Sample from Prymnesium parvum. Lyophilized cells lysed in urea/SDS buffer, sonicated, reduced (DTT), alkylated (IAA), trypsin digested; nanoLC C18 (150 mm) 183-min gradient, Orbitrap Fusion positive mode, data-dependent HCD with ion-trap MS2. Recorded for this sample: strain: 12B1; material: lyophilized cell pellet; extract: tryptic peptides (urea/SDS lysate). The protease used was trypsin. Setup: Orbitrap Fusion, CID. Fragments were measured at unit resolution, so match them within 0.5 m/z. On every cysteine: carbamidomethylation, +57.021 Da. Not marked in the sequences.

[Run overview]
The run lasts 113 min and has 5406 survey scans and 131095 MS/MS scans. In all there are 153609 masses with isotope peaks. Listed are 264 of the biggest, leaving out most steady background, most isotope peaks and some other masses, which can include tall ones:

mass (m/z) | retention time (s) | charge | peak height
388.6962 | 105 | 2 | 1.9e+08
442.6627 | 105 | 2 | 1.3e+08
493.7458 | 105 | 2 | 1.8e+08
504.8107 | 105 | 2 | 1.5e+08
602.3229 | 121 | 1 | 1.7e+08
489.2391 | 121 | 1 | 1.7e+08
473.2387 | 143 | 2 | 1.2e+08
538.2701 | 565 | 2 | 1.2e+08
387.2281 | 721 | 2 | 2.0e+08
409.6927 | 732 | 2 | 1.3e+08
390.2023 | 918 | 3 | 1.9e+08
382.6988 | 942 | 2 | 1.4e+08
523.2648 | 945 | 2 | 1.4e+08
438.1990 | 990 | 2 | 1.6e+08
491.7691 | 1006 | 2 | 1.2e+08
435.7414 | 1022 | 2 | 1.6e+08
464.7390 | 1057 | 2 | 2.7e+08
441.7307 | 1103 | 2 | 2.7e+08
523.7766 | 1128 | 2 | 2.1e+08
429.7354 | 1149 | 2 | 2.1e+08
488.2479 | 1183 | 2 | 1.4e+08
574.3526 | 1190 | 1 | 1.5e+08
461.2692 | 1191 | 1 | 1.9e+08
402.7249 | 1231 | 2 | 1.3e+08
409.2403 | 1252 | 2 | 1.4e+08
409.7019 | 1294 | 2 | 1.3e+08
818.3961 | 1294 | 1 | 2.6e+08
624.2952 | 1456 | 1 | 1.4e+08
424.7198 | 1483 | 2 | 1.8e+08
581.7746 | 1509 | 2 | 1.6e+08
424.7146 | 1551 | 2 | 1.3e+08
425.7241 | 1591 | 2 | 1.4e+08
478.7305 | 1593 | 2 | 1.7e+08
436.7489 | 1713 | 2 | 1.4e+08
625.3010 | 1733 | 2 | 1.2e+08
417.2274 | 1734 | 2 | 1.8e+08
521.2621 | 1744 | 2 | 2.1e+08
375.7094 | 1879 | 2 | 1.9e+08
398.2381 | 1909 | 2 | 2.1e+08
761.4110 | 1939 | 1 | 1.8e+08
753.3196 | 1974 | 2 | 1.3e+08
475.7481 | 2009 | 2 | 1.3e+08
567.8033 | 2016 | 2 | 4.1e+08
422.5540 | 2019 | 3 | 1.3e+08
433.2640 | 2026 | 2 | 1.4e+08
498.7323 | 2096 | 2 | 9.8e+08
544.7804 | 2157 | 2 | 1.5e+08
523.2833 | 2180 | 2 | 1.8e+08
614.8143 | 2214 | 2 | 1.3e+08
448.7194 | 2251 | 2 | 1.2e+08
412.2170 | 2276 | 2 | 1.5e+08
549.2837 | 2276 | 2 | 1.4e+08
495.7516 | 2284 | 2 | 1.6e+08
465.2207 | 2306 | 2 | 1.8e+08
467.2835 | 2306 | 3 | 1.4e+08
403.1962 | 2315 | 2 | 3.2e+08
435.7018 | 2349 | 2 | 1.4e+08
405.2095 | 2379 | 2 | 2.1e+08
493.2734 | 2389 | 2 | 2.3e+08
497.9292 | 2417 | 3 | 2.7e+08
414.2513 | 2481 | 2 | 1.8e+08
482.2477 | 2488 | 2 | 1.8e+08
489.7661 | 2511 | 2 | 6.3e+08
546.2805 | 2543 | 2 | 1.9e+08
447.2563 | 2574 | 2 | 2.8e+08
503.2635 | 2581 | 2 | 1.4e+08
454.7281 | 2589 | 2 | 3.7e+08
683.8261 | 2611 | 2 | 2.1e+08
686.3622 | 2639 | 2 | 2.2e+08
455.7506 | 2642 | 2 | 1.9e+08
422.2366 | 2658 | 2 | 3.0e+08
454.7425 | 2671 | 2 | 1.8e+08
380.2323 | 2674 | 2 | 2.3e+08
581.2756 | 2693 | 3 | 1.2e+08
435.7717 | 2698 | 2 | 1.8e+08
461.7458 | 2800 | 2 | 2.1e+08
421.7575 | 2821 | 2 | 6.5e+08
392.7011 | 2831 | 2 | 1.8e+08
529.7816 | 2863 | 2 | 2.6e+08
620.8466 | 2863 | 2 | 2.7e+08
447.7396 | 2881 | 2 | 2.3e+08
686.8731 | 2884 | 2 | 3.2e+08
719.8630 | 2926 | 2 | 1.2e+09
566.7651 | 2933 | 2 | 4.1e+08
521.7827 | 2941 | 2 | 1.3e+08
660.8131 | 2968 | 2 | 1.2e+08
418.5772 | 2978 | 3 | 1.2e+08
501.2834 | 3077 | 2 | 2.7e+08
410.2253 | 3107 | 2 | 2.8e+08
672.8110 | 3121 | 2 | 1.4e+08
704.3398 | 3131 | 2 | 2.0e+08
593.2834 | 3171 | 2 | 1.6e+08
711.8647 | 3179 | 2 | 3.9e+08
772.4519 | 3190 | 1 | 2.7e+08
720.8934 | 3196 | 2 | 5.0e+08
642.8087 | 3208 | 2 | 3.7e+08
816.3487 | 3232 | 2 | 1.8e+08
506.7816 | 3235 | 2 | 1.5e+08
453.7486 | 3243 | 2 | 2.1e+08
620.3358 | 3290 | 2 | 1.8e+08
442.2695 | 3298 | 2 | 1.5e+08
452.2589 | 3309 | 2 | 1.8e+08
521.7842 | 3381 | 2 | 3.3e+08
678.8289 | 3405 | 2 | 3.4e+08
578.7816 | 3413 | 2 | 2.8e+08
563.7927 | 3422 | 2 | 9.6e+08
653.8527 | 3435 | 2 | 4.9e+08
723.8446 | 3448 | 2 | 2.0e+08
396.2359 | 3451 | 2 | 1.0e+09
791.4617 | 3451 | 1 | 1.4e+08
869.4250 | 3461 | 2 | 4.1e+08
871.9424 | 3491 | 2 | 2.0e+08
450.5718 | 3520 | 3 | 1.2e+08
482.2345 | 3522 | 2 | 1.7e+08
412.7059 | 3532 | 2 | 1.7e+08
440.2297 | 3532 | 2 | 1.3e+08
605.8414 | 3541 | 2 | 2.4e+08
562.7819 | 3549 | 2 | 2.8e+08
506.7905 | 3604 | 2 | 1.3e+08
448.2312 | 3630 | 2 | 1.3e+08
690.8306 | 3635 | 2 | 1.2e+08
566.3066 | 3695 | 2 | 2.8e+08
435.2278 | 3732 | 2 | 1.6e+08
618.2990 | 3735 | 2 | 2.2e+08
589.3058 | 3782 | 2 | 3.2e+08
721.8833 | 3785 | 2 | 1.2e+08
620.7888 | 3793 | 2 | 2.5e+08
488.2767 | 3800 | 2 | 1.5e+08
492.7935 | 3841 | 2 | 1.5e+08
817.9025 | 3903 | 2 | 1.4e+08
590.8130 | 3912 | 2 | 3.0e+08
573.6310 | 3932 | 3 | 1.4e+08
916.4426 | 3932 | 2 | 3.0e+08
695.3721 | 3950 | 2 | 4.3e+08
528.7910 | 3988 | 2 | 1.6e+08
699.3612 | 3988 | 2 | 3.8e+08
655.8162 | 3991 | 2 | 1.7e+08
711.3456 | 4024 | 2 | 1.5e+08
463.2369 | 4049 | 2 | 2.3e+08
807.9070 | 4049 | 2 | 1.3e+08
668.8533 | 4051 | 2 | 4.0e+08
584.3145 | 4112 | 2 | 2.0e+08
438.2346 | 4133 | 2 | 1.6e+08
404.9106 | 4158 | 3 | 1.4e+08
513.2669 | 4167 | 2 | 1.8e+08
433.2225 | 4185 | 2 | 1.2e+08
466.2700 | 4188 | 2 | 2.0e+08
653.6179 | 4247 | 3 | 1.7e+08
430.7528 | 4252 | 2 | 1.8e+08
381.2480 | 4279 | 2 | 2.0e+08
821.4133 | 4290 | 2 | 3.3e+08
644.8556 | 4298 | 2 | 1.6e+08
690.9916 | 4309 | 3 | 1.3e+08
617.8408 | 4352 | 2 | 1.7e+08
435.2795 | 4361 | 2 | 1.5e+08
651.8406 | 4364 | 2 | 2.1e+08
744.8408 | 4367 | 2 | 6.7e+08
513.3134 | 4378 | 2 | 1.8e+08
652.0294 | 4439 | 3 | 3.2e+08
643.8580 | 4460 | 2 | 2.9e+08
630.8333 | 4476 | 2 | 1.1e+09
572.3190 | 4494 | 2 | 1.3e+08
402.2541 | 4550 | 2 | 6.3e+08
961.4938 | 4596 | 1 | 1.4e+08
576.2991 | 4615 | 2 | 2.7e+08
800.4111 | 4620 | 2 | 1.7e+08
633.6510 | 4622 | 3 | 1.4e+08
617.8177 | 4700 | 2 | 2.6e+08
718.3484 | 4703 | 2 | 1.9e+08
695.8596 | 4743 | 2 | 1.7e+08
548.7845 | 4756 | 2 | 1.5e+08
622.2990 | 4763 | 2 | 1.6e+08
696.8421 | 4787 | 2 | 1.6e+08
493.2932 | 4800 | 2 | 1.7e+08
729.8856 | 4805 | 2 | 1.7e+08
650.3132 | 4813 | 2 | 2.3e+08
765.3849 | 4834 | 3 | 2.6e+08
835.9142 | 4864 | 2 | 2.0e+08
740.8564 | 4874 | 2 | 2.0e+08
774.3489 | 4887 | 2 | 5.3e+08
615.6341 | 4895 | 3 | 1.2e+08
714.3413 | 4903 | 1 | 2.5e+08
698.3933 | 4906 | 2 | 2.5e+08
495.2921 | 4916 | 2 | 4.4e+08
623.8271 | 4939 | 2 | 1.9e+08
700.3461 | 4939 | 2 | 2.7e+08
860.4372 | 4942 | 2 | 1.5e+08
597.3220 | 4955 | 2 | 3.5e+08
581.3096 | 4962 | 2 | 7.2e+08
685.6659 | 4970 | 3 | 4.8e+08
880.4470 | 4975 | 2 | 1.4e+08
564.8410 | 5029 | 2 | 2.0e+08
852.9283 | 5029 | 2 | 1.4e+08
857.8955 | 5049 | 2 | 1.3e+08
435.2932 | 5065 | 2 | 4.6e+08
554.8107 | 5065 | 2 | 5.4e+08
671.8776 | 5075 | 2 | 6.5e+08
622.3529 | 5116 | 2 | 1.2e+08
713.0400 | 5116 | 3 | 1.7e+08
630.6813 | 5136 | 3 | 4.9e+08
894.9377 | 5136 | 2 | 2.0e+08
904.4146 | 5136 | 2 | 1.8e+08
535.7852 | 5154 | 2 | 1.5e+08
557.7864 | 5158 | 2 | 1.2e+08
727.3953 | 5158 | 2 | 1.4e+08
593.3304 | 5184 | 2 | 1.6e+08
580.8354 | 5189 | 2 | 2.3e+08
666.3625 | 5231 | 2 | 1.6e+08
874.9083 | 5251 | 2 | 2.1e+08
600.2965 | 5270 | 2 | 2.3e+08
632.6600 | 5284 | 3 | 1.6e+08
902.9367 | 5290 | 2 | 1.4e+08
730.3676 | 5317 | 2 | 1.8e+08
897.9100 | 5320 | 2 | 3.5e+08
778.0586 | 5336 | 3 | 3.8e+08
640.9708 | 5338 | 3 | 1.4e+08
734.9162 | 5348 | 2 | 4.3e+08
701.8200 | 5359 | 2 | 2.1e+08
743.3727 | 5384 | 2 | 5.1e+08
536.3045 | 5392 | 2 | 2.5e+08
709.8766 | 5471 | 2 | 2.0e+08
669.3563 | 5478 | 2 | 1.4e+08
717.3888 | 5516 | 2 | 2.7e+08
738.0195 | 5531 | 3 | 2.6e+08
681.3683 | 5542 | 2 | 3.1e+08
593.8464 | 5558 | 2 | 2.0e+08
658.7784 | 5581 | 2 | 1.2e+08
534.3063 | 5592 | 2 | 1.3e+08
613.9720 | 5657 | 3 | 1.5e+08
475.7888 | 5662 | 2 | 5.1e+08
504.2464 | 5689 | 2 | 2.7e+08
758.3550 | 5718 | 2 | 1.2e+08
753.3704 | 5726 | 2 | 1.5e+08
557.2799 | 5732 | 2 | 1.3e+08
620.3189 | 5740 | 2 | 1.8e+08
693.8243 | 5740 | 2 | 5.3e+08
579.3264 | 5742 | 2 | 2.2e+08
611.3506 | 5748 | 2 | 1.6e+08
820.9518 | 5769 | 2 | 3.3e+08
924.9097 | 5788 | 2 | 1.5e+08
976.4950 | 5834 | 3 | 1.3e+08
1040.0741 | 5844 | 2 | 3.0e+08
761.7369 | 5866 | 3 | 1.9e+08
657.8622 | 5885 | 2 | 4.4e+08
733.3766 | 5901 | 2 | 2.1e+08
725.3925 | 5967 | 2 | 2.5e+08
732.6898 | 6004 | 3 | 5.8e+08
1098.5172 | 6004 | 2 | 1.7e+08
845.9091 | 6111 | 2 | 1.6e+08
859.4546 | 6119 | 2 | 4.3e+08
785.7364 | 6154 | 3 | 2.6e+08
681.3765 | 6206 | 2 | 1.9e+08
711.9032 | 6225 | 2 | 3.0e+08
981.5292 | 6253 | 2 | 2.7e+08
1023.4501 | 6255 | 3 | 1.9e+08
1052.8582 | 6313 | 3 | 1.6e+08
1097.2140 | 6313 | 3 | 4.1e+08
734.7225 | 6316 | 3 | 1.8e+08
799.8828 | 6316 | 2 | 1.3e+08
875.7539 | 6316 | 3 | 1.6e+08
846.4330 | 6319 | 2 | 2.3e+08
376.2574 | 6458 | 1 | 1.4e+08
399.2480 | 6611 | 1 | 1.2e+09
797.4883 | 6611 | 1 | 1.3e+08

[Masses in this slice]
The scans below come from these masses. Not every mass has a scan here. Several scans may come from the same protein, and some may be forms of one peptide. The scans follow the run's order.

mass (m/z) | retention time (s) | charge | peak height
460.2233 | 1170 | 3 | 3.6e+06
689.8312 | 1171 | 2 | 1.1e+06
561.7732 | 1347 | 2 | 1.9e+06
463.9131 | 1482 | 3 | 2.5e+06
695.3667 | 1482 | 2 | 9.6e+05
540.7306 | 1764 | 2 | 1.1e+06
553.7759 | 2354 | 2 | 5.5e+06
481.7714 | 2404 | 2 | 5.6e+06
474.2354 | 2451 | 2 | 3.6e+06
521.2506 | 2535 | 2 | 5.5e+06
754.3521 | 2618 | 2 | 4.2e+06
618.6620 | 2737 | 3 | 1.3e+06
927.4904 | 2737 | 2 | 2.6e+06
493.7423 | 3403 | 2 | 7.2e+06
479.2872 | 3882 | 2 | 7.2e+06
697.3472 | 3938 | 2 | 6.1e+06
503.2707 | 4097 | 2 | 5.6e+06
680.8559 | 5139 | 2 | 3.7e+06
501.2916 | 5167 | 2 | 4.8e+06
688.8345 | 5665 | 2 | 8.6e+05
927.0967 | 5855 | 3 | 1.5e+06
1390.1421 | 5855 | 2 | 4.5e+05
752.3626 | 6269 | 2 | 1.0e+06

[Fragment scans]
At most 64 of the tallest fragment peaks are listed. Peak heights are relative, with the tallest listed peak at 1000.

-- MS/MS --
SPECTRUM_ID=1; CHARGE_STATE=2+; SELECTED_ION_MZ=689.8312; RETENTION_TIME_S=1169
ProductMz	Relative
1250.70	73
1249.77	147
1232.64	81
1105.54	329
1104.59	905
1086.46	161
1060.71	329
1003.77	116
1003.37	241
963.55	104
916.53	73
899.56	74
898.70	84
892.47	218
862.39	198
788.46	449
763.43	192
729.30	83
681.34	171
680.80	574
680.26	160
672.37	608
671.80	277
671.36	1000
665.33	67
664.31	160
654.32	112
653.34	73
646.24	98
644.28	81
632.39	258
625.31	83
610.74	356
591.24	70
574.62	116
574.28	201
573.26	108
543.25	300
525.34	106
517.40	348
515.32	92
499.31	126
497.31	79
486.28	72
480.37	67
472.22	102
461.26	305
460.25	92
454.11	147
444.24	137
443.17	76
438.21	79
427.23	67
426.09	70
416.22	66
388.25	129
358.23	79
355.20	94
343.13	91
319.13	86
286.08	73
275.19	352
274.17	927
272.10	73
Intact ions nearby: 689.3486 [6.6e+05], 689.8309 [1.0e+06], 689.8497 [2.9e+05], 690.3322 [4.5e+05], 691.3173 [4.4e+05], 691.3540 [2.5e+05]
Candidate: TGCGSQGVDEIKK (prob. 99%)
Protein: cGMP-dependent protein kinase (AB1Y20_020340, A0AB34JUU7)
Annotation: 1104.59 b11+, 680.80 precursor-H2O++, 788.46 y7+, 610.74 y11++, 517.40 y4+, 1060.71 y10+, 1105.54 b11+ M+1, 632.39 y5+, 574.28 b6-NH3+, 862.39 b9+, 1086.46 b11-H2O+, 388.25 y3+, 499.31 y4-H2O+, 573.26 b6-H2O+, 319.13 b3+, 729.30 b8-H2O+, 1232.64 b12+, 358.23 b4-H2O+, 916.53 y8+, 591.24 b6+

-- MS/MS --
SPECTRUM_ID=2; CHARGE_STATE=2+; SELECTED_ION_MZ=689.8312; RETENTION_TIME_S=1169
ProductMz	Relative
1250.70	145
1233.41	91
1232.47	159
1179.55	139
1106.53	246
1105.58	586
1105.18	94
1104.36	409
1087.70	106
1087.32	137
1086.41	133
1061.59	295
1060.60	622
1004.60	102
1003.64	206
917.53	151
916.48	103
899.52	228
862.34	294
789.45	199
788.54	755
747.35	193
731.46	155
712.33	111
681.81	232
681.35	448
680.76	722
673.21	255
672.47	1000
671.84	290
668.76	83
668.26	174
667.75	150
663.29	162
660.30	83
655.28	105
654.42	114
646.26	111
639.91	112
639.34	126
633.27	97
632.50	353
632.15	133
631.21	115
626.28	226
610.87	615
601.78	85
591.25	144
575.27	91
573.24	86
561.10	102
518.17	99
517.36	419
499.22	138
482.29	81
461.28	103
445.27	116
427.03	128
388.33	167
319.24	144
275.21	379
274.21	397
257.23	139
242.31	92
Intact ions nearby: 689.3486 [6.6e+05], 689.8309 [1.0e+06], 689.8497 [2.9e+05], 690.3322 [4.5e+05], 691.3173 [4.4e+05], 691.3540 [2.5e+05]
The same precursor as scan 1 and at about the same time. The peaks in common include scan 1's b12+, y3+, y4+, y5+, y7+, y8+, y10+ and y11++.
Candidate: TGCGSQGVDEIKK (prob. 99%)
Protein: cGMP-dependent protein kinase (AB1Y20_020340, A0AB34JUU7)
Annotation: 788.54 y7+, 680.76 precursor-H2O++, 1060.60 y10+, 610.87 y11++, 517.36 y4+, 1104.36 b11+, 632.50 y5+, 1061.59 y10+ M+1, 862.34 b9+, 899.52 y8-NH3+, 1003.64 y9+, 789.45 y7+ M+1, 747.35 b8+, 388.33 y3+, 1232.47 b12+, 731.46 y6+, 319.24 b3+, 591.25 b6+, 257.23 y2-H2O+, 1086.41 b11-H2O+, 639.34 y12++, 445.27 b5-H2O+, 631.21 b7-NH3+, 916.48 y8+, 1004.60 y9+ M+1, 518.17 y4+ M+1, 1105.18 b11+ M+1, 1233.41 b12+ M+1, 573.24 b6-H2O+

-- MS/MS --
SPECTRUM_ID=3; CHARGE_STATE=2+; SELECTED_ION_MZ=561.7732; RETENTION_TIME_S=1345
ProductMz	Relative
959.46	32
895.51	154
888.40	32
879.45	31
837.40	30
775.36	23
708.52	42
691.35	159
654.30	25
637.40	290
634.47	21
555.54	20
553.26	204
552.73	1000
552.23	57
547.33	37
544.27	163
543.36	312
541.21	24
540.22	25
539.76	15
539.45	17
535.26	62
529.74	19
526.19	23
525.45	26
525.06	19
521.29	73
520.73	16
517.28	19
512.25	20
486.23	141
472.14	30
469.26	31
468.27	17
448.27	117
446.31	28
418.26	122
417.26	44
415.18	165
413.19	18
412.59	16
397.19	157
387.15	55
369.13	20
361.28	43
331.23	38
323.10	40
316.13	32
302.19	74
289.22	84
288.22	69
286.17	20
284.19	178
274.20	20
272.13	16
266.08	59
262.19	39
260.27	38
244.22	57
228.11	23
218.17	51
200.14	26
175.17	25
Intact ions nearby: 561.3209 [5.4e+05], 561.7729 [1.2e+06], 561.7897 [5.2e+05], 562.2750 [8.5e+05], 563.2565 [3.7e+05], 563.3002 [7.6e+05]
Candidate: QVGM[+15.9949]GSTDIAK (prob. 99%)
Protein: cGMP-dependent protein kinase (AB1Y20_020340, A0AB34JUU7)
Annotation: 552.73 precursor-H2O++, 415.18 b4-NH3+, 691.35 y7+, 895.51 y9+, 448.27 y9++, 218.17 y2+, 331.23 y3+, 547.33 y5+, 959.46 b10-NH3+, 888.40 b9-NH3+, 472.14 b5-NH3+, 446.31 y4+, 775.36 b8-NH3+, 228.11 b2+, 634.47 y6+

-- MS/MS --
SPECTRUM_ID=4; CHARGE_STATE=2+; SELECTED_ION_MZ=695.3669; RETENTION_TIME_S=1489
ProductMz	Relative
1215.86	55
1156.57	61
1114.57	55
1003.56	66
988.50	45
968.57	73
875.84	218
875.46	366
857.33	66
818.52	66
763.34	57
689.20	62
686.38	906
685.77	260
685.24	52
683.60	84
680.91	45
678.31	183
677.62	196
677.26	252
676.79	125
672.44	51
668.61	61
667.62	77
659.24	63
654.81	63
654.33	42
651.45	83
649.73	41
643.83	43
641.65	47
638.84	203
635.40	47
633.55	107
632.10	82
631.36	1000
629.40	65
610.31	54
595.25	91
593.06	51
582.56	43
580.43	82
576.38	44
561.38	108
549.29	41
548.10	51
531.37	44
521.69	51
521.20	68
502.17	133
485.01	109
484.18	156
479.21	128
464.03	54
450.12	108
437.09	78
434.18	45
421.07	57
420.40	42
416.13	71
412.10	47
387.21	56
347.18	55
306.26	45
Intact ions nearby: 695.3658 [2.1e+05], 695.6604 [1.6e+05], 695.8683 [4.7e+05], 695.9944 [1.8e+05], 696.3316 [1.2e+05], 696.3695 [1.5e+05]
Candidate: LSGEKGEQTLATR (prob. 99%)
Protein: cGMP-dependent protein kinase (AB1Y20_020340, A0AB34JUU7)
Annotation: 686.38 precursor-H2O++, 875.46 y8+, 638.84 y12++, 502.17 y9++, 561.38 y5+, 595.25 y11++, 1003.56 y9+, 818.52 y7+, 387.21 b4+, 347.18 y3+, 672.44 y6-NH3+

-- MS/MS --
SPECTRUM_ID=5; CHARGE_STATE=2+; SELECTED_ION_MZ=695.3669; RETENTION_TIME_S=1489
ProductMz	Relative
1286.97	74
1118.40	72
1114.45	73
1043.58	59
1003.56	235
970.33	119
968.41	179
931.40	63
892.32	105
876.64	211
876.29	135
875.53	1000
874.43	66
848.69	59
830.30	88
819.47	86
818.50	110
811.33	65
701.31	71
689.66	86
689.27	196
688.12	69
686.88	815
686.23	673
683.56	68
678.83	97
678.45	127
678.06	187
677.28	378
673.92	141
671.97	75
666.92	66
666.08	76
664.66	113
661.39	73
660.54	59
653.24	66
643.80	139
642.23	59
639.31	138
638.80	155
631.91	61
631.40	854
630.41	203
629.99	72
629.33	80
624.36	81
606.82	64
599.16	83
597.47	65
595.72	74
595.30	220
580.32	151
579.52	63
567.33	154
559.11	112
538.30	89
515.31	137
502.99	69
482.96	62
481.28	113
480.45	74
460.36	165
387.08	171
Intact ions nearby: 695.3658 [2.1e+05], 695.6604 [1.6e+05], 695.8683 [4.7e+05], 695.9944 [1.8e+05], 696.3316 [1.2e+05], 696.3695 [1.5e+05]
The same precursor as scan 4 and at about the same time. Recurring here: that scan's b4+, y7+, y8+, y9+, y11++ and y12++.
Candidate: LSGEKGEQTLATR (prob. 99%)
Protein: cGMP-dependent protein kinase (AB1Y20_020340, A0AB34JUU7)
Annotation: 875.53 y8+, 686.23 precursor-H2O++, 1003.56 y9+, 595.30 y11++, 689.27 y6+, 387.08 b4+, 460.36 y4+, 638.80 y12++, 515.31 b5+, 818.50 y7+, 701.31 b7+, 811.33 b8-H2O+, 1043.58 b10+

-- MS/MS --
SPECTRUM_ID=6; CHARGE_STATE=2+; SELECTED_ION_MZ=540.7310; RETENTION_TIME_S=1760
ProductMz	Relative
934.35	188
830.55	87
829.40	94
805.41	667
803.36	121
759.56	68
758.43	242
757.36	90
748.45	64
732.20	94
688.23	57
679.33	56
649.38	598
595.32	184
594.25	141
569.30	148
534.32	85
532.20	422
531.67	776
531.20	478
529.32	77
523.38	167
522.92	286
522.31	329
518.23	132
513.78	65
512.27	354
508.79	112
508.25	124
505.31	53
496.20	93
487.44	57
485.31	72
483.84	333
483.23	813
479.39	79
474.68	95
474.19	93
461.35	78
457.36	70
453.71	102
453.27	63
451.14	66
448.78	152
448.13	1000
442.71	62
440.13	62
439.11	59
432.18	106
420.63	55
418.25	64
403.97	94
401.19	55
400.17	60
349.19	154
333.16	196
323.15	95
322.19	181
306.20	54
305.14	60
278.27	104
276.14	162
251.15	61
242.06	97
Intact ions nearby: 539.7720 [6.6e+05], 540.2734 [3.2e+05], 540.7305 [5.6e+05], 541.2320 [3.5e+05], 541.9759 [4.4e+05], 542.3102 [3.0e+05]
Candidate: DCGVHYAMK (prob. 99%)
Protein: cGMP-dependent protein kinase (AB1Y20_020340, A0AB34JUU7)
Annotation: 483.23 y8++, 531.67 precursor-H2O++, 805.41 y7+, 649.38 y5+, 512.27 y4+, 333.16 b3+, 934.35 b8+, 276.14 b2+, 349.19 y3+, 569.30 b5+, 803.36 b7+, 432.18 b4+, 278.27 y2+, 732.20 b6+, 748.45 y6+, 305.14 a3+

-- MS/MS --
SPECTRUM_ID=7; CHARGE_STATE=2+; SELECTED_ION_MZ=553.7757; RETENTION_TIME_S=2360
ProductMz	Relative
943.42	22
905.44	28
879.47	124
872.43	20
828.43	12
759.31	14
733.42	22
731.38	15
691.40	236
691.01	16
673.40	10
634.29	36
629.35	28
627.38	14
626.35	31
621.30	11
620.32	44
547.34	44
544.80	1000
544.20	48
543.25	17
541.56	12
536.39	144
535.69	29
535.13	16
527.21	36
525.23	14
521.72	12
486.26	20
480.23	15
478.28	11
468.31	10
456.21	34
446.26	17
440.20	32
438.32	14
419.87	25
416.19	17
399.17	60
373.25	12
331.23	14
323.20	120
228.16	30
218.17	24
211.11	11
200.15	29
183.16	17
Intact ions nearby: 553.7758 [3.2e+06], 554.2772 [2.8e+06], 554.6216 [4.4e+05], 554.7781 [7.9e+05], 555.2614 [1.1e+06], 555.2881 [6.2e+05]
Against scan 3, the neutral mass is about 15.99 Da lighter. Shared peaks include scan 3's b2+, y2+, y5+, y6+ and y7+. Moved by the same mass, divided by the ion's charge: scan 3's y9+ to 879.47, y9++ to 440.20.
Candidate: QVGMGSTDIAK (prob. 99%)
Protein: cGMP-dependent protein kinase (AB1Y20_020340, A0AB34JUU7)
Annotation: 544.80 precursor-H2O++, 691.40 y7+, 879.47 y9+, 399.17 b4-NH3+, 547.34 y5+, 634.29 y6+, 456.21 b5-NH3+, 440.20 y9++, 228.16 b2+, 218.17 y2+, 943.42 b10-NH3+

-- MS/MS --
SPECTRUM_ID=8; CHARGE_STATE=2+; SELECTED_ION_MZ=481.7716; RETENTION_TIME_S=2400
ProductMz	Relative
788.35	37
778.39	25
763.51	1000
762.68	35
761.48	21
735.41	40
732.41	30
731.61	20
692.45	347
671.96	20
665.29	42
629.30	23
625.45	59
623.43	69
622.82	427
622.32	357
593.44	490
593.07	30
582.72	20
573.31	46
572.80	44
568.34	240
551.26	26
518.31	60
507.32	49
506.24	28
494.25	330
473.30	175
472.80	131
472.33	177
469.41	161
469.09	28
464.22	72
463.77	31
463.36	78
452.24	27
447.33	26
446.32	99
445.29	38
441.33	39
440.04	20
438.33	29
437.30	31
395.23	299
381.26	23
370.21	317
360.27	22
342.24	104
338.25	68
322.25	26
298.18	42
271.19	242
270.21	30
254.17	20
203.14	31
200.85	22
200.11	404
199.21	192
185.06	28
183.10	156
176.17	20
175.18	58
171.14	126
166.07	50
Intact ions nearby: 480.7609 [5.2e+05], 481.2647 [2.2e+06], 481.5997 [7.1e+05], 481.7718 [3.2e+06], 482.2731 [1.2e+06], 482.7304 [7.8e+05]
Candidate: AQAVVVGYR (prob. 99%)
Protein: cGMP-dependent protein kinase (AB1Y20_020340, A0AB34JUU7)
Annotation: 763.51 y7+, 593.44 y5+, 200.11 b2+, 692.45 y6+, 494.25 y4+, 370.21 b4+, 395.23 y3+, 271.19 b3+, 568.34 b6+, 469.41 b5+, 183.10 b2-NH3+, 472.80 precursor-H2O++, 342.24 a4+, 446.32 y8++, 338.25 y2+, 625.45 b7+, 175.18 y1+, 441.33 a5+, 452.24 b5-NH3+, 551.26 b6-NH3+, 254.17 b3-NH3+

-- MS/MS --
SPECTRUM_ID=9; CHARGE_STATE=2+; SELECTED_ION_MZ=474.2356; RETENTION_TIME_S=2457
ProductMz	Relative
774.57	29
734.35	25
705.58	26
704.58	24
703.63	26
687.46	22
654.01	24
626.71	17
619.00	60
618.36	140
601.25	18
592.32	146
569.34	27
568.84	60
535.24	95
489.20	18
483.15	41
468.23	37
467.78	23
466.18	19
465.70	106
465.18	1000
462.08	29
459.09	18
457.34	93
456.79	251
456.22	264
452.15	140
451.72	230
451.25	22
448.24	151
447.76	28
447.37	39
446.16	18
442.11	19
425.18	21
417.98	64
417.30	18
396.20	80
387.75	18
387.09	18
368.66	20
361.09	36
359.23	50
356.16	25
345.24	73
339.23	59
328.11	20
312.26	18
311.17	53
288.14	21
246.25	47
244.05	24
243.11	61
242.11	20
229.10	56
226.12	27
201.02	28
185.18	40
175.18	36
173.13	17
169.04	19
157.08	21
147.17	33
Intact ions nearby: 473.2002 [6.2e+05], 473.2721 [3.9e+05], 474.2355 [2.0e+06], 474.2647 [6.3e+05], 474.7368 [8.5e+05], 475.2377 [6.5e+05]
Candidate: QNLGSSWR (prob. 99%)
Protein: cGMP-dependent protein kinase (AB1Y20_020340, A0AB34JUU7)
Annotation: 465.18 precursor-H2O++, 448.24 y3+, 592.32 y5+, 535.24 y4+, 396.20 b4-NH3+, 243.11 b2+, 339.23 b3-NH3+, 483.15 b5-NH3+, 175.18 y1+, 361.09 y2+, 569.34 b6-H2O+, 226.12 b2-NH3+, 356.16 b3+, 157.08 y1-H2O+, 328.11 a3+

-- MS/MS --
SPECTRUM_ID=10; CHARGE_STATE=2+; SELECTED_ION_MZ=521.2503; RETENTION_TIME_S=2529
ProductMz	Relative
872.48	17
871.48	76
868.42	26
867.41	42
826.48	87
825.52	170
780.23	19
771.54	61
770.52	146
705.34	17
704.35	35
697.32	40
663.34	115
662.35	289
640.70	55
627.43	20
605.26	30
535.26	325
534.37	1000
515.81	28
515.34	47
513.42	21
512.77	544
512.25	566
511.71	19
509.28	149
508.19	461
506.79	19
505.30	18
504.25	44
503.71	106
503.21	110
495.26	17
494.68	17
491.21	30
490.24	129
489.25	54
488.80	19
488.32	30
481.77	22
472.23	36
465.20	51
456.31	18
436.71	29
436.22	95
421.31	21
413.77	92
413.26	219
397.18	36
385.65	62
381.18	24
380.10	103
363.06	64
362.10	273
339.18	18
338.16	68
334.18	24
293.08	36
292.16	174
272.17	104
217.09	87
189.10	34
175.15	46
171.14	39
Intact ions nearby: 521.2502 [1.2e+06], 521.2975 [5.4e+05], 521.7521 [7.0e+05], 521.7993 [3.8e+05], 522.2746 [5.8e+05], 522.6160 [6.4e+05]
Candidate: DTYQPVYR (prob. 99%)
Protein: cGMP-dependent protein kinase (AB1Y20_020340, A0AB34JUU7)
Annotation: 534.37 y4+, 512.25 precursor-H2O++, 508.19 b4+, 535.26 y4+ M+1, 662.35 y5+, 362.10 b3-H2O+, 413.26 y6++, 825.52 y6+, 509.28 b4+ M+1, 490.24 b4-H2O+, 663.34 y5+ M+1, 380.10 b3+, 217.09 b2+, 826.48 y6+ M+1, 338.16 y2+, 175.15 y1+, 867.41 b7+, 704.35 b6+, 189.10 a2+, 605.26 b5+, 868.42 b7+ M+1, 381.18 b3+ M+1, 705.34 b6+ M+1

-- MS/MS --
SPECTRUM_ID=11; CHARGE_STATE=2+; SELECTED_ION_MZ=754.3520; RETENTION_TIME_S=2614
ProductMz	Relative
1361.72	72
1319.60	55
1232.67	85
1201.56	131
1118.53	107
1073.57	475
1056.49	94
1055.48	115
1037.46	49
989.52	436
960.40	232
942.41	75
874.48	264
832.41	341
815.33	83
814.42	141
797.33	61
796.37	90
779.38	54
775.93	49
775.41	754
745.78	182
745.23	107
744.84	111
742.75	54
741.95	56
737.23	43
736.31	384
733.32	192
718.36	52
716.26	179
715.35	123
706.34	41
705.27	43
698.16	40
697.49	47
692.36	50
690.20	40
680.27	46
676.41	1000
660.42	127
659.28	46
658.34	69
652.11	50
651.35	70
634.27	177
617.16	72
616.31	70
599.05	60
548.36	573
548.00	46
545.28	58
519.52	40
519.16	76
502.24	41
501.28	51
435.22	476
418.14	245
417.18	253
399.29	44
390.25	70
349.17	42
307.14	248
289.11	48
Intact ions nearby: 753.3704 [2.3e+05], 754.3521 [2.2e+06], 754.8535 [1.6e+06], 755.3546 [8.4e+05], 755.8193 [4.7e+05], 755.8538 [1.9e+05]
Candidate: TSSNEDVVQIQCK (prob. 99%)
Protein: cGMP-dependent protein kinase (AB1Y20_020340, A0AB34JUU7)
Annotation: 676.41 y5+, 775.41 y6+, 548.36 y4+, 435.22 y3+, 1073.57 b10+, 989.52 y8+, 832.41 b8+, 874.48 y7+, 417.18 y3-H2O+, 307.14 y2+, 960.40 b9+, 733.32 b7+, 716.26 b7-NH3+, 634.27 b6+, 814.42 b8-H2O+, 1201.56 b11+, 660.42 y11++, 715.35 b7-H2O+, 1055.48 b10-H2O+, 745.23 precursor-H2O++, 1118.53 y9+, 1232.67 y10+, 519.16 b5+, 942.41 b9-H2O+, 1361.72 b12+, 390.25 b4+, 651.35 y11-H2O++, 616.31 b6-H2O+, 658.34 y5-H2O+, 1319.60 y11+, 501.28 b5-H2O+, 289.11 y2-H2O+

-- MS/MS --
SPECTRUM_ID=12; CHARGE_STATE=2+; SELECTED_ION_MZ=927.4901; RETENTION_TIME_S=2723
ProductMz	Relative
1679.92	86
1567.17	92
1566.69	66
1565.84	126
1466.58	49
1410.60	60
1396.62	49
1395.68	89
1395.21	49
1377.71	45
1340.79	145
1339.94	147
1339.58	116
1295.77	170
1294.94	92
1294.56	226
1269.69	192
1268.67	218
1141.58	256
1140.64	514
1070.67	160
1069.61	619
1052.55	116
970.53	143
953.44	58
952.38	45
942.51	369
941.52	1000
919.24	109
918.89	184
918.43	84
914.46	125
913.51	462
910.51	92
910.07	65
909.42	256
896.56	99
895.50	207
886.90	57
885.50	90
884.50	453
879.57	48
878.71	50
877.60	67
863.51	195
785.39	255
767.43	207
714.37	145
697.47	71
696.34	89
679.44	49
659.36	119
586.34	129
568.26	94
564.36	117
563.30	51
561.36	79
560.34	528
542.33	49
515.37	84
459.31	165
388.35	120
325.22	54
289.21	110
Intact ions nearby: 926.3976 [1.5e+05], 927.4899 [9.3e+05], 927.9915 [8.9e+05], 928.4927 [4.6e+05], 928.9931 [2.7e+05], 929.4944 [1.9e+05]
Candidate: LTQTAAQAQGPQVTAVNR (prob. 99%)
Protein: cGMP-dependent protein kinase (AB1Y20_020340, A0AB34JUU7)
Annotation: 941.52 y9+, 1069.61 y10+, 560.34 y5+, 1140.64 y11+, 913.51 b9+, 884.50 y8+, 942.51 y9+ M+1, 1141.58 y11+ M+1, 785.39 b8+, 1294.56 b13+, 1268.67 y12+, 767.43 b8-H2O+, 895.50 b9-H2O+, 1269.69 y12+ M+1, 459.31 y4+, 1070.67 y10+ M+1, 714.37 b7+, 970.53 b10+, 586.34 b6+, 1565.84 b16+, 914.46 b9+ M+1, 388.35 y3+, 659.36 y6+, 1052.55 y10-NH3+, 1339.58 y13+, 289.21 y2+, 896.56 b9-H2O+ M+1, 568.26 b6-H2O+, 885.50 y8+ M+1, 696.34 b7-H2O+, 1395.68 b14+, 1679.92 b17+, 918.43 precursor-H2O++, 515.37 b5+, 561.36 y5+ M+1, 1566.69 b16+ M+1, 953.44 b10-NH3+, 325.22 b3-H2O+, 1396.62 b14+ M+1, 542.33 y5-H2O+, 952.38 b10-H2O+, 1377.71 b14-H2O+

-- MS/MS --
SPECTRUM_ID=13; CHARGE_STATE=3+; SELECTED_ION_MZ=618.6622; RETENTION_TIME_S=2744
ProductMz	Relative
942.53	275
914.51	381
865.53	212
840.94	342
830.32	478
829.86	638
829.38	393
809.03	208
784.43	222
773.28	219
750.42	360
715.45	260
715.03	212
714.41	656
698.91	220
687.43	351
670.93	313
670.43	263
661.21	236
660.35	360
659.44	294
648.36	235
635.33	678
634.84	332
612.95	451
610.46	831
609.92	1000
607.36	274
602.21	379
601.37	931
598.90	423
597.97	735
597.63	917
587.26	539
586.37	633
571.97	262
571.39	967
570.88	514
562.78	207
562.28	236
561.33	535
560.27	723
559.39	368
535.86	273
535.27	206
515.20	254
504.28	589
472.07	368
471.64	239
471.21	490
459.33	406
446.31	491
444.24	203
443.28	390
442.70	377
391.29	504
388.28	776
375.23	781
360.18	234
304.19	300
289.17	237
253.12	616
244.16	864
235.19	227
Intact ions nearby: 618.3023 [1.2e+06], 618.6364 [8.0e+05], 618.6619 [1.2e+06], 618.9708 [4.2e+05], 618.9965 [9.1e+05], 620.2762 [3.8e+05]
The same neutral mass as scan 12, at another charge and at about the same time. Shared peaks include scan 12's b5+, b6+, b7+, y2+, y3+, y4+, y5+ and y6+.
Candidate: LTQTAAQAQGPQVTAVNR (prob. 99%)
Protein: cGMP-dependent protein kinase (AB1Y20_020340, A0AB34JUU7)
Annotation: 388.28 y3+, 560.27 y5+, 635.33 y12++, 714.41 b7+, 586.37 b6+, 570.88 y11++, 471.21 y9++, 612.95 precursor-H2O+++, 459.33 y4+, 659.44 y6+, 670.43 y13++, 515.20 b5+, 289.17 y2+, 535.27 y10++

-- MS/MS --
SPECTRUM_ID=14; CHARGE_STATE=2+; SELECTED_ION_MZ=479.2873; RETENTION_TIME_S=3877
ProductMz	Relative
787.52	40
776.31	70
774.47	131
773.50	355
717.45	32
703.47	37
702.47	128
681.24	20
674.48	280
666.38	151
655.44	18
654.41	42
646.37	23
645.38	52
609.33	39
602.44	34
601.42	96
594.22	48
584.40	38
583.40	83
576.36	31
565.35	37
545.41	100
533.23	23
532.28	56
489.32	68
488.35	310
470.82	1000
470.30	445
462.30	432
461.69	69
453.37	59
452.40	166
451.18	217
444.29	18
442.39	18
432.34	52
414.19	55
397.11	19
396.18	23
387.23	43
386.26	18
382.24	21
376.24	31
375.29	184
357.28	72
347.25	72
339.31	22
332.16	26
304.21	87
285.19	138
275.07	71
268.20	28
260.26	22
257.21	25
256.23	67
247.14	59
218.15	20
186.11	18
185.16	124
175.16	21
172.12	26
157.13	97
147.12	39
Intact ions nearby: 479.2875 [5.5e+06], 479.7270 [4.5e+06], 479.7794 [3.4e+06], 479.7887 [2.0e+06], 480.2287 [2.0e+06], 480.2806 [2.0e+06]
Candidate: AIATILAER (prob. 99%)
Protein: cGMP-dependent protein kinase (AB1Y20_020340, A0AB34JUU7)
Annotation: 773.50 y7+, 488.35 y4+, 375.29 y3+, 774.47 y7+ M+1, 702.47 y6+, 185.16 b2+, 157.13 a2+ or y1-H2O+, 601.42 y5+, 304.21 y2+, 583.40 b6+, 489.32 y4+ M+1, 256.23 b3+, 387.23 y7++, 654.41 b7+, 565.35 b6-H2O+, 703.47 y6+ M+1, 602.44 y5+ M+1, 376.24 y3+ M+1, 339.31 b4-H2O+, 175.16 y1+, 655.44 b7+ M+1

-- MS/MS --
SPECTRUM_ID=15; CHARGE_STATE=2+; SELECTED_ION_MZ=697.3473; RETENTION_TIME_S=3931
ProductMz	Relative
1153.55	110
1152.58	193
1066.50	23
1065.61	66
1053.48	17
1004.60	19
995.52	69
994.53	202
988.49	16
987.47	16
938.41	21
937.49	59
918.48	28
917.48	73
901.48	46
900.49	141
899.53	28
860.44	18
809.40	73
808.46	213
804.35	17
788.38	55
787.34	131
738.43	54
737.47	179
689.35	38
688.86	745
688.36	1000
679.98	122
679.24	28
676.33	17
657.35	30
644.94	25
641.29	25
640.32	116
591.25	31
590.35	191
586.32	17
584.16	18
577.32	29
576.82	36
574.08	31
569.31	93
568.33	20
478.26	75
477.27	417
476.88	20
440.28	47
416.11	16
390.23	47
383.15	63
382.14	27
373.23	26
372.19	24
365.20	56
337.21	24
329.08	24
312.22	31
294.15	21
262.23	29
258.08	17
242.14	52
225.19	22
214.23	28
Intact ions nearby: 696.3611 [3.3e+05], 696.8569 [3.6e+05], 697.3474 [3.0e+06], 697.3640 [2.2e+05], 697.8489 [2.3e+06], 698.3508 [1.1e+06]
Candidate: QLSAGEAFISQDK (prob. 99%)
Protein: cGMP-dependent protein kinase (AB1Y20_020340, A0AB34JUU7)
Annotation: 688.36 precursor-H2O++, 477.27 y4+, 808.46 y7+, 994.53 y9+, 1152.58 y11+, 590.35 y5+, 737.47 y6+, 900.49 b9-NH3+, 787.34 b8-NH3+, 640.32 b7-NH3+, 1153.55 y11+ M+1, 569.31 b6-NH3+, 478.26 y4+ M+1, 809.40 y7+ M+1, 917.48 b9+, 995.52 y9+ M+1, 1065.61 y10+, 383.15 b4-NH3+, 937.49 y8+, 788.38 b8-NH3+ M+1, 738.43 y6+ M+1, 242.14 b2+, 390.23 y3+, 440.28 b5-NH3+, 901.48 b9-NH3+ M+1, 576.82 y11++, 312.22 b3-NH3+, 591.25 y5+ M+1, 657.35 b7+, 262.23 y2+, 214.23 a2+, 899.53 b9-H2O+, 918.48 b9+ M+1, 373.23 y3-NH3+, 641.29 b7-NH3+ M+1, 329.08 b3+, 1066.50 y10+ M+1, 225.19 b2-NH3+, 938.41 y8+ M+1, 568.33 b6-H2O+, 1004.60 b10+, 804.35 b8+, 586.32 b6+, 987.47 b10-NH3+

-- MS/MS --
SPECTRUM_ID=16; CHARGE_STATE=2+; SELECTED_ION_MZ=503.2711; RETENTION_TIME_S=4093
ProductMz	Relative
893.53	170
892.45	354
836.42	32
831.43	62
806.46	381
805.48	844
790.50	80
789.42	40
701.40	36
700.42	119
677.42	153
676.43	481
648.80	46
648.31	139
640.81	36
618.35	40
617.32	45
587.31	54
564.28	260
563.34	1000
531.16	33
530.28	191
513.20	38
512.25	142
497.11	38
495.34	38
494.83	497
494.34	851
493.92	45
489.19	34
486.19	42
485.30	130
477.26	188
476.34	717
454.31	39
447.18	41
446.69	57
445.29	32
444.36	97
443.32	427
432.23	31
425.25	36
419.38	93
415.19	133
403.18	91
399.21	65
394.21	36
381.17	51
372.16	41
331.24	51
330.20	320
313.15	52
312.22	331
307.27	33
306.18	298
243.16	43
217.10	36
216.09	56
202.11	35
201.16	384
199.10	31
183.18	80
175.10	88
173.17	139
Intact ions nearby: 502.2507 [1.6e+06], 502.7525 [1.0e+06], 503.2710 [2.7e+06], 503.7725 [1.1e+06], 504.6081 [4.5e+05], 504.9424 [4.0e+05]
Candidate: ISELSGIMR (prob. 99%)
Protein: cGMP-dependent protein kinase (AB1Y20_020340, A0AB34JUU7)
Annotation: 563.34 y5+, 494.34 precursor-H2O++, 805.48 y7+, 476.34 y4+, 676.43 y6+, 443.32 b4+, 201.16 b2+, 806.46 y7+ M+1, 892.45 y8+, 312.22 b3-H2O+, 330.20 b3+, 306.18 y2+, 564.28 y5+ M+1, 530.28 b5+, 477.26 y4+ M+1, 893.53 y8+ M+1, 677.42 y6+ M+1, 512.25 b5-H2O+, 173.17 a2+, 700.42 b7+, 444.36 b4+ M+1, 419.38 y3+, 403.18 y7++, 175.10 y1+, 183.18 b2-H2O+, 831.43 b8+, 587.31 b6+, 513.20 b5-H2O+ M+1, 701.40 b7+ M+1, 425.25 b4-H2O+, 531.16 b5+ M+1

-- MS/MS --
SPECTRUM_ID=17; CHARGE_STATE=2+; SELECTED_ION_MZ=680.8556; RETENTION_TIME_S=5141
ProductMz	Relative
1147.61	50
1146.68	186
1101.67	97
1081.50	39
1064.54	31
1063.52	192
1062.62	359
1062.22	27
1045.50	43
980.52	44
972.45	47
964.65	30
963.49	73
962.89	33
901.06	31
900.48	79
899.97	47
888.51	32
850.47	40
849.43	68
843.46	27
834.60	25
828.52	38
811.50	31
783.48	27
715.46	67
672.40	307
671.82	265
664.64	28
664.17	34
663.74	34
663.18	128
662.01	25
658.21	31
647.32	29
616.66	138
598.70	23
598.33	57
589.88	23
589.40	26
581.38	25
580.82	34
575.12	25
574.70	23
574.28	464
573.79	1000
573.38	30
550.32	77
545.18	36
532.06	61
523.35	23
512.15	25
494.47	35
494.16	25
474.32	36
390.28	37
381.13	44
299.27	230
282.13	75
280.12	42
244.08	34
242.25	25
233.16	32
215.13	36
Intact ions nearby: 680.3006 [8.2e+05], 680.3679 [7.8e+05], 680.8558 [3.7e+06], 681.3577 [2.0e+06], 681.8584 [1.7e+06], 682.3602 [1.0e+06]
Candidate: QGIPEDKVLTNF (prob. 85%) / TLPSLDALCATAK (prob. 10%)
Annotation for the first candidate: 1062.62 y9+, 671.82 precursor-H2O++, 299.27 b3+, 616.66 y11++, 282.13 b3-NH3+, 963.49 b9-NH3+, 849.43 b8-H2O+, 381.13 y3+, 980.52 b9+, 1045.50 y9-NH3+, 280.12 y2+, 1081.50 b10+, 494.47 y4+, 964.65 b9-NH3+ M+1

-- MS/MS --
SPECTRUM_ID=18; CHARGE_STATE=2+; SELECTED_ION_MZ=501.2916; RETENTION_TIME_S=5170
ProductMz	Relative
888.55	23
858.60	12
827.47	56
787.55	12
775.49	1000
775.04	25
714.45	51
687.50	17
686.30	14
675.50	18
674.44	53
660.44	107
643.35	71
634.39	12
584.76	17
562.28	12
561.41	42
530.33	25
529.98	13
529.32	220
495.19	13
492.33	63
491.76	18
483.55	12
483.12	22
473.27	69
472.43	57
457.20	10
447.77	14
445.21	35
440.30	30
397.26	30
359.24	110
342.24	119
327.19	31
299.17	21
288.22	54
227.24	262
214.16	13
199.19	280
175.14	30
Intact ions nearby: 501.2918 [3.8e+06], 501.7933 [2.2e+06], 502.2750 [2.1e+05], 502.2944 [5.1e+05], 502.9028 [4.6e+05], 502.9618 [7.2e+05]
Candidate: LIDMGLAIR (prob. 99%)
Protein: cGMP-dependent protein kinase (AB1Y20_020340, A0AB34JUU7)
Annotation: 775.49 y7+, 199.19 a2+, 227.24 b2+, 529.32 y5+, 342.24 b3+, 359.24 y3+, 660.44 y6+, 473.27 b4+, 492.33 precursor-H2O++, 472.43 y4+, 827.47 b8+, 288.22 y2+, 714.45 b7+, 175.14 y1+, 530.33 b5+, 888.55 y8+

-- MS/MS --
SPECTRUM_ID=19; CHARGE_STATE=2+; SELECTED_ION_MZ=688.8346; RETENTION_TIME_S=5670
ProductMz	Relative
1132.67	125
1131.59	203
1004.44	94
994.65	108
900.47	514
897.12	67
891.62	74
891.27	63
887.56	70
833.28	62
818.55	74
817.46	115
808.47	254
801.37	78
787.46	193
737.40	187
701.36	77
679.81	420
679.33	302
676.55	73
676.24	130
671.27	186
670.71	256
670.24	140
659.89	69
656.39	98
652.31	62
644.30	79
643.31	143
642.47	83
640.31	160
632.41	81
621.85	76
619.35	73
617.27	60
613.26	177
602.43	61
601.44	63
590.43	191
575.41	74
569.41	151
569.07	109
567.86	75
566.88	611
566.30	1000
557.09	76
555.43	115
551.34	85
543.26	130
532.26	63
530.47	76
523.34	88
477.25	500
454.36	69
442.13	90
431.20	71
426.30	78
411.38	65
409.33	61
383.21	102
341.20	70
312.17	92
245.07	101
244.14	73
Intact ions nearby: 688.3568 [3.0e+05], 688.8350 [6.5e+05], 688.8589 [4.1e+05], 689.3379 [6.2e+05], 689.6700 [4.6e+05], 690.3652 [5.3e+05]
Against scan 15, this peptide measures about 17.03 Da lighter. The peaks in common include scan 15's y4+, y5+, y6+, y7+ and y9+. Shifted by that mass: scan 15's b3+ to 312.17, b6+ to 569.41, b7+ to 640.31, b8+ to 787.46, b9+ to 900.47.
Candidate: [-17.0265]-QLSAGEAFISQDK (prob. 99%)
Protein: cGMP-dependent protein kinase (AB1Y20_020340, A0AB34JUU7)
Annotation: 900.47 b9+, 477.25 y4+, 679.81 precursor-H2O++, 808.47 y7+, 787.46 b8+, 590.43 y5+, 737.40 y6+, 640.31 b7+, 569.41 b6+, 994.65 y9+, 383.21 b4+, 245.07 y2-NH3+, 312.17 b3+, 551.34 b6-H2O+, 244.14 y2-H2O+

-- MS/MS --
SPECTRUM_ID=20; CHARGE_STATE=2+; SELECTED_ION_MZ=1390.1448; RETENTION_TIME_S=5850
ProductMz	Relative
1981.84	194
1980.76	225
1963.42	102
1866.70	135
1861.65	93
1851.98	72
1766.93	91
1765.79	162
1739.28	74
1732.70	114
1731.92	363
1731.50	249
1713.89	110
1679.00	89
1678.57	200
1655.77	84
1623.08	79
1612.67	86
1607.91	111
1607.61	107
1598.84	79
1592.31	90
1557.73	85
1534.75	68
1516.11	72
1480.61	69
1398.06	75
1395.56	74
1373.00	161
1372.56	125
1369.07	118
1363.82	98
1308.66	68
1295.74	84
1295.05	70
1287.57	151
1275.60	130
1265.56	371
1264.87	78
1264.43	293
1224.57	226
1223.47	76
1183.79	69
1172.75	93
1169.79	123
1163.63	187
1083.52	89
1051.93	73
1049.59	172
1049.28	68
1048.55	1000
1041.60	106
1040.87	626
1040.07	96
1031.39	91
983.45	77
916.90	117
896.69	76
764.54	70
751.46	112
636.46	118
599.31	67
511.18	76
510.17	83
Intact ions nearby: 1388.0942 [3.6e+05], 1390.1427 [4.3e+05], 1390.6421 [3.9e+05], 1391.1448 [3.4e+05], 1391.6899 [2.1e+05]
Candidate: LGANTAALSNTSADEVTDPAEDLDNFK (prob. 99%)
Protein: cGMP-dependent protein kinase (AB1Y20_020340, A0AB34JUU7)
Annotation: 1048.55 y9+, 1731.92 b18+, 1264.43 y11+, 1980.76 y18+, 1678.57 y15+, 1981.84 y18+ M+1, 1163.63 y10+, 1765.79 y16+, 1287.57 b14+, 1866.70 y17+, 636.46 y5+, 751.46 y6+, 1607.91 y14+, 1713.89 b18-H2O+, 1363.82 y12+, 1172.75 b13+, 1031.39 y9-NH3+, 1766.93 y16+ M+1, 1083.52 b12-H2O+, 510.17 b6-H2O+, 1598.84 b17-H2O+, 896.69 b10-NH3+, 599.31 b7+

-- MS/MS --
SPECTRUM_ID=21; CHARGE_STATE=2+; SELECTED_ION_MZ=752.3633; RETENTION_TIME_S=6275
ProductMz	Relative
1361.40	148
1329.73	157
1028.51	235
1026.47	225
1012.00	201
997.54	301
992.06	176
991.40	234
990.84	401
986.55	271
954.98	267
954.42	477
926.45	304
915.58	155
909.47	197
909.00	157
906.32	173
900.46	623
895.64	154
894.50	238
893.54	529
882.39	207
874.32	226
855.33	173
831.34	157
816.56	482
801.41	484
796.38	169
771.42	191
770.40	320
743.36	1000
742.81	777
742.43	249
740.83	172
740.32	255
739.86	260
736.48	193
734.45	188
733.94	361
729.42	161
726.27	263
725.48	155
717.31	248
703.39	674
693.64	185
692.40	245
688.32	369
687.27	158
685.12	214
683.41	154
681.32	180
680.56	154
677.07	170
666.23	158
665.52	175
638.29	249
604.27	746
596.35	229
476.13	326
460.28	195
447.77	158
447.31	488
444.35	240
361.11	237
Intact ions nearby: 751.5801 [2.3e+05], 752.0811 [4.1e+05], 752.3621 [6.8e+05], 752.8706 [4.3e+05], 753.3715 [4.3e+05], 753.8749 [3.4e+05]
Candidate: DLCEGLLVQDWR (prob. 99%)
Protein: cGMP-dependent protein kinase (AB1Y20_020340, A0AB34JUU7)
Annotation: 743.36 precursor-H2O++, 604.27 y4+, 703.39 y5+, 900.46 b8+, 801.41 b7+, 816.56 y6+, 688.32 b6+, 476.13 y3+, 986.55 y8+, 638.29 y10++, 361.11 a3+ or y2+, 1028.51 b9+, 882.39 b8-H2O+, 1329.73 b11+

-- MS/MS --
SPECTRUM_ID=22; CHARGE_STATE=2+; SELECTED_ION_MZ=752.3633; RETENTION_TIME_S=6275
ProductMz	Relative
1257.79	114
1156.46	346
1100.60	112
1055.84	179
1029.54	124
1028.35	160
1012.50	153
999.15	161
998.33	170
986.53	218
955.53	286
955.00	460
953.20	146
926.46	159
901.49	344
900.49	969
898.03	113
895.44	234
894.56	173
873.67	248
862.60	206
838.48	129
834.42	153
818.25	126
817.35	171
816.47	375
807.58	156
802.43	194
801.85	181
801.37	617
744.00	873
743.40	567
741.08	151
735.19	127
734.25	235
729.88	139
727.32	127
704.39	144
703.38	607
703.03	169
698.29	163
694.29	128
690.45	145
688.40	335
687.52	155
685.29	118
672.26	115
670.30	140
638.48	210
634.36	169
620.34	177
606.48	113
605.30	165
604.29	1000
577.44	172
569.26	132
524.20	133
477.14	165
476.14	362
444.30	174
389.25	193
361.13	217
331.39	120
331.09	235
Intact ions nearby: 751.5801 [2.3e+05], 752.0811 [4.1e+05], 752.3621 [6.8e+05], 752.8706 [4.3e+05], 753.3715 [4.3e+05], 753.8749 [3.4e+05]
The same precursor as scan 21 and at about the same time. Shared peaks include that scan's b7+, b8+, y3+, y4+, y5+, y6+, y8+ and y10++.
Candidate: DLCEGLLVQDWR (prob. 99%)
Protein: cGMP-dependent protein kinase (AB1Y20_020340, A0AB34JUU7)
Annotation: 604.29 y4+, 900.49 b8+, 801.37 b7+, 703.38 y5+, 743.40 precursor-H2O++, 816.47 y6+, 476.14 y3+, 901.49 b8+ M+1, 688.40 b6+, 986.53 y8+, 361.13 a3+ or y2+, 638.48 y10++, 389.25 b3+, 817.35 y6+ M+1, 605.30 y4+ M+1, 704.39 y5+ M+1, 670.30 b6-H2O+

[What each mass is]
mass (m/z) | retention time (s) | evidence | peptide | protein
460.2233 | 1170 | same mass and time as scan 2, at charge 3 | TGCGSQGVDEIKK | cGMP-dependent protein kinase (A0AB34JUU7)
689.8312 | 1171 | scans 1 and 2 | TGCGSQGVDEIKK | cGMP-dependent protein kinase (A0AB34JUU7)
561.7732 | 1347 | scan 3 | QVGM[+15.9949]GSTDIAK | cGMP-dependent protein kinase (A0AB34JUU7)
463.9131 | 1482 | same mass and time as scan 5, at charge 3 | LSGEKGEQTLATR | cGMP-dependent protein kinase (A0AB34JUU7)
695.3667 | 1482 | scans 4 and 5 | LSGEKGEQTLATR | cGMP-dependent protein kinase (A0AB34JUU7)
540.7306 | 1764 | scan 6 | DCGVHYAMK | cGMP-dependent protein kinase (A0AB34JUU7)
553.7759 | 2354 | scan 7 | QVGMGSTDIAK | cGMP-dependent protein kinase (A0AB34JUU7)
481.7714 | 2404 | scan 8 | AQAVVVGYR | cGMP-dependent protein kinase (A0AB34JUU7)
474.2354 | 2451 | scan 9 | QNLGSSWR | cGMP-dependent protein kinase (A0AB34JUU7)
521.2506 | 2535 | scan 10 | DTYQPVYR | cGMP-dependent protein kinase (A0AB34JUU7)
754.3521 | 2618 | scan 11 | TSSNEDVVQIQCK | cGMP-dependent protein kinase (A0AB34JUU7)
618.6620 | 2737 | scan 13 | LTQTAAQAQGPQVTAVNR | cGMP-dependent protein kinase (A0AB34JUU7)
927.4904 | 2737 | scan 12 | LTQTAAQAQGPQVTAVNR | cGMP-dependent protein kinase (A0AB34JUU7)
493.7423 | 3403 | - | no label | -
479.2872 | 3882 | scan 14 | AIATILAER | cGMP-dependent protein kinase (A0AB34JUU7)
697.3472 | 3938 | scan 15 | QLSAGEAFISQDK | cGMP-dependent protein kinase (A0AB34JUU7)
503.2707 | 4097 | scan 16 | ISELSGIMR | cGMP-dependent protein kinase (A0AB34JUU7)
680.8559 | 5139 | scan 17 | QGIPEDKVLTNF | -
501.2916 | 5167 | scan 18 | LIDMGLAIR | cGMP-dependent protein kinase (A0AB34JUU7)
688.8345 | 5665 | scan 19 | [-17.0265]-QLSAGEAFISQDK | cGMP-dependent protein kinase (A0AB34JUU7)
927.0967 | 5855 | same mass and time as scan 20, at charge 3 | LGANTAALSNTSADEVTDPAEDLDNFK | cGMP-dependent protein kinase (A0AB34JUU7)
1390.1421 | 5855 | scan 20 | LGANTAALSNTSADEVTDPAEDLDNFK | cGMP-dependent protein kinase (A0AB34JUU7)
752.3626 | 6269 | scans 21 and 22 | DLCEGLLVQDWR | cGMP-dependent protein kinase (A0AB34JUU7)

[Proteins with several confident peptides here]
- Scans 1, 2, 3, 4, 5, 6, 7, 8, 9, 10, 11, 12, 13, 14, 15, 16, 18, 19, 20, 21 and 22: 15 peptides of cGMP-dependent protein kinase (AB1Y20_020340, A0AB34JUU7). These scans cover residues 44-56, 73-85, 139-156, 172-182, 253-265, 289-315, 390-398, 464-481, 663-671, 680-687, 784-792, 851-858, 869-880 and 883-895 of its 984 residues.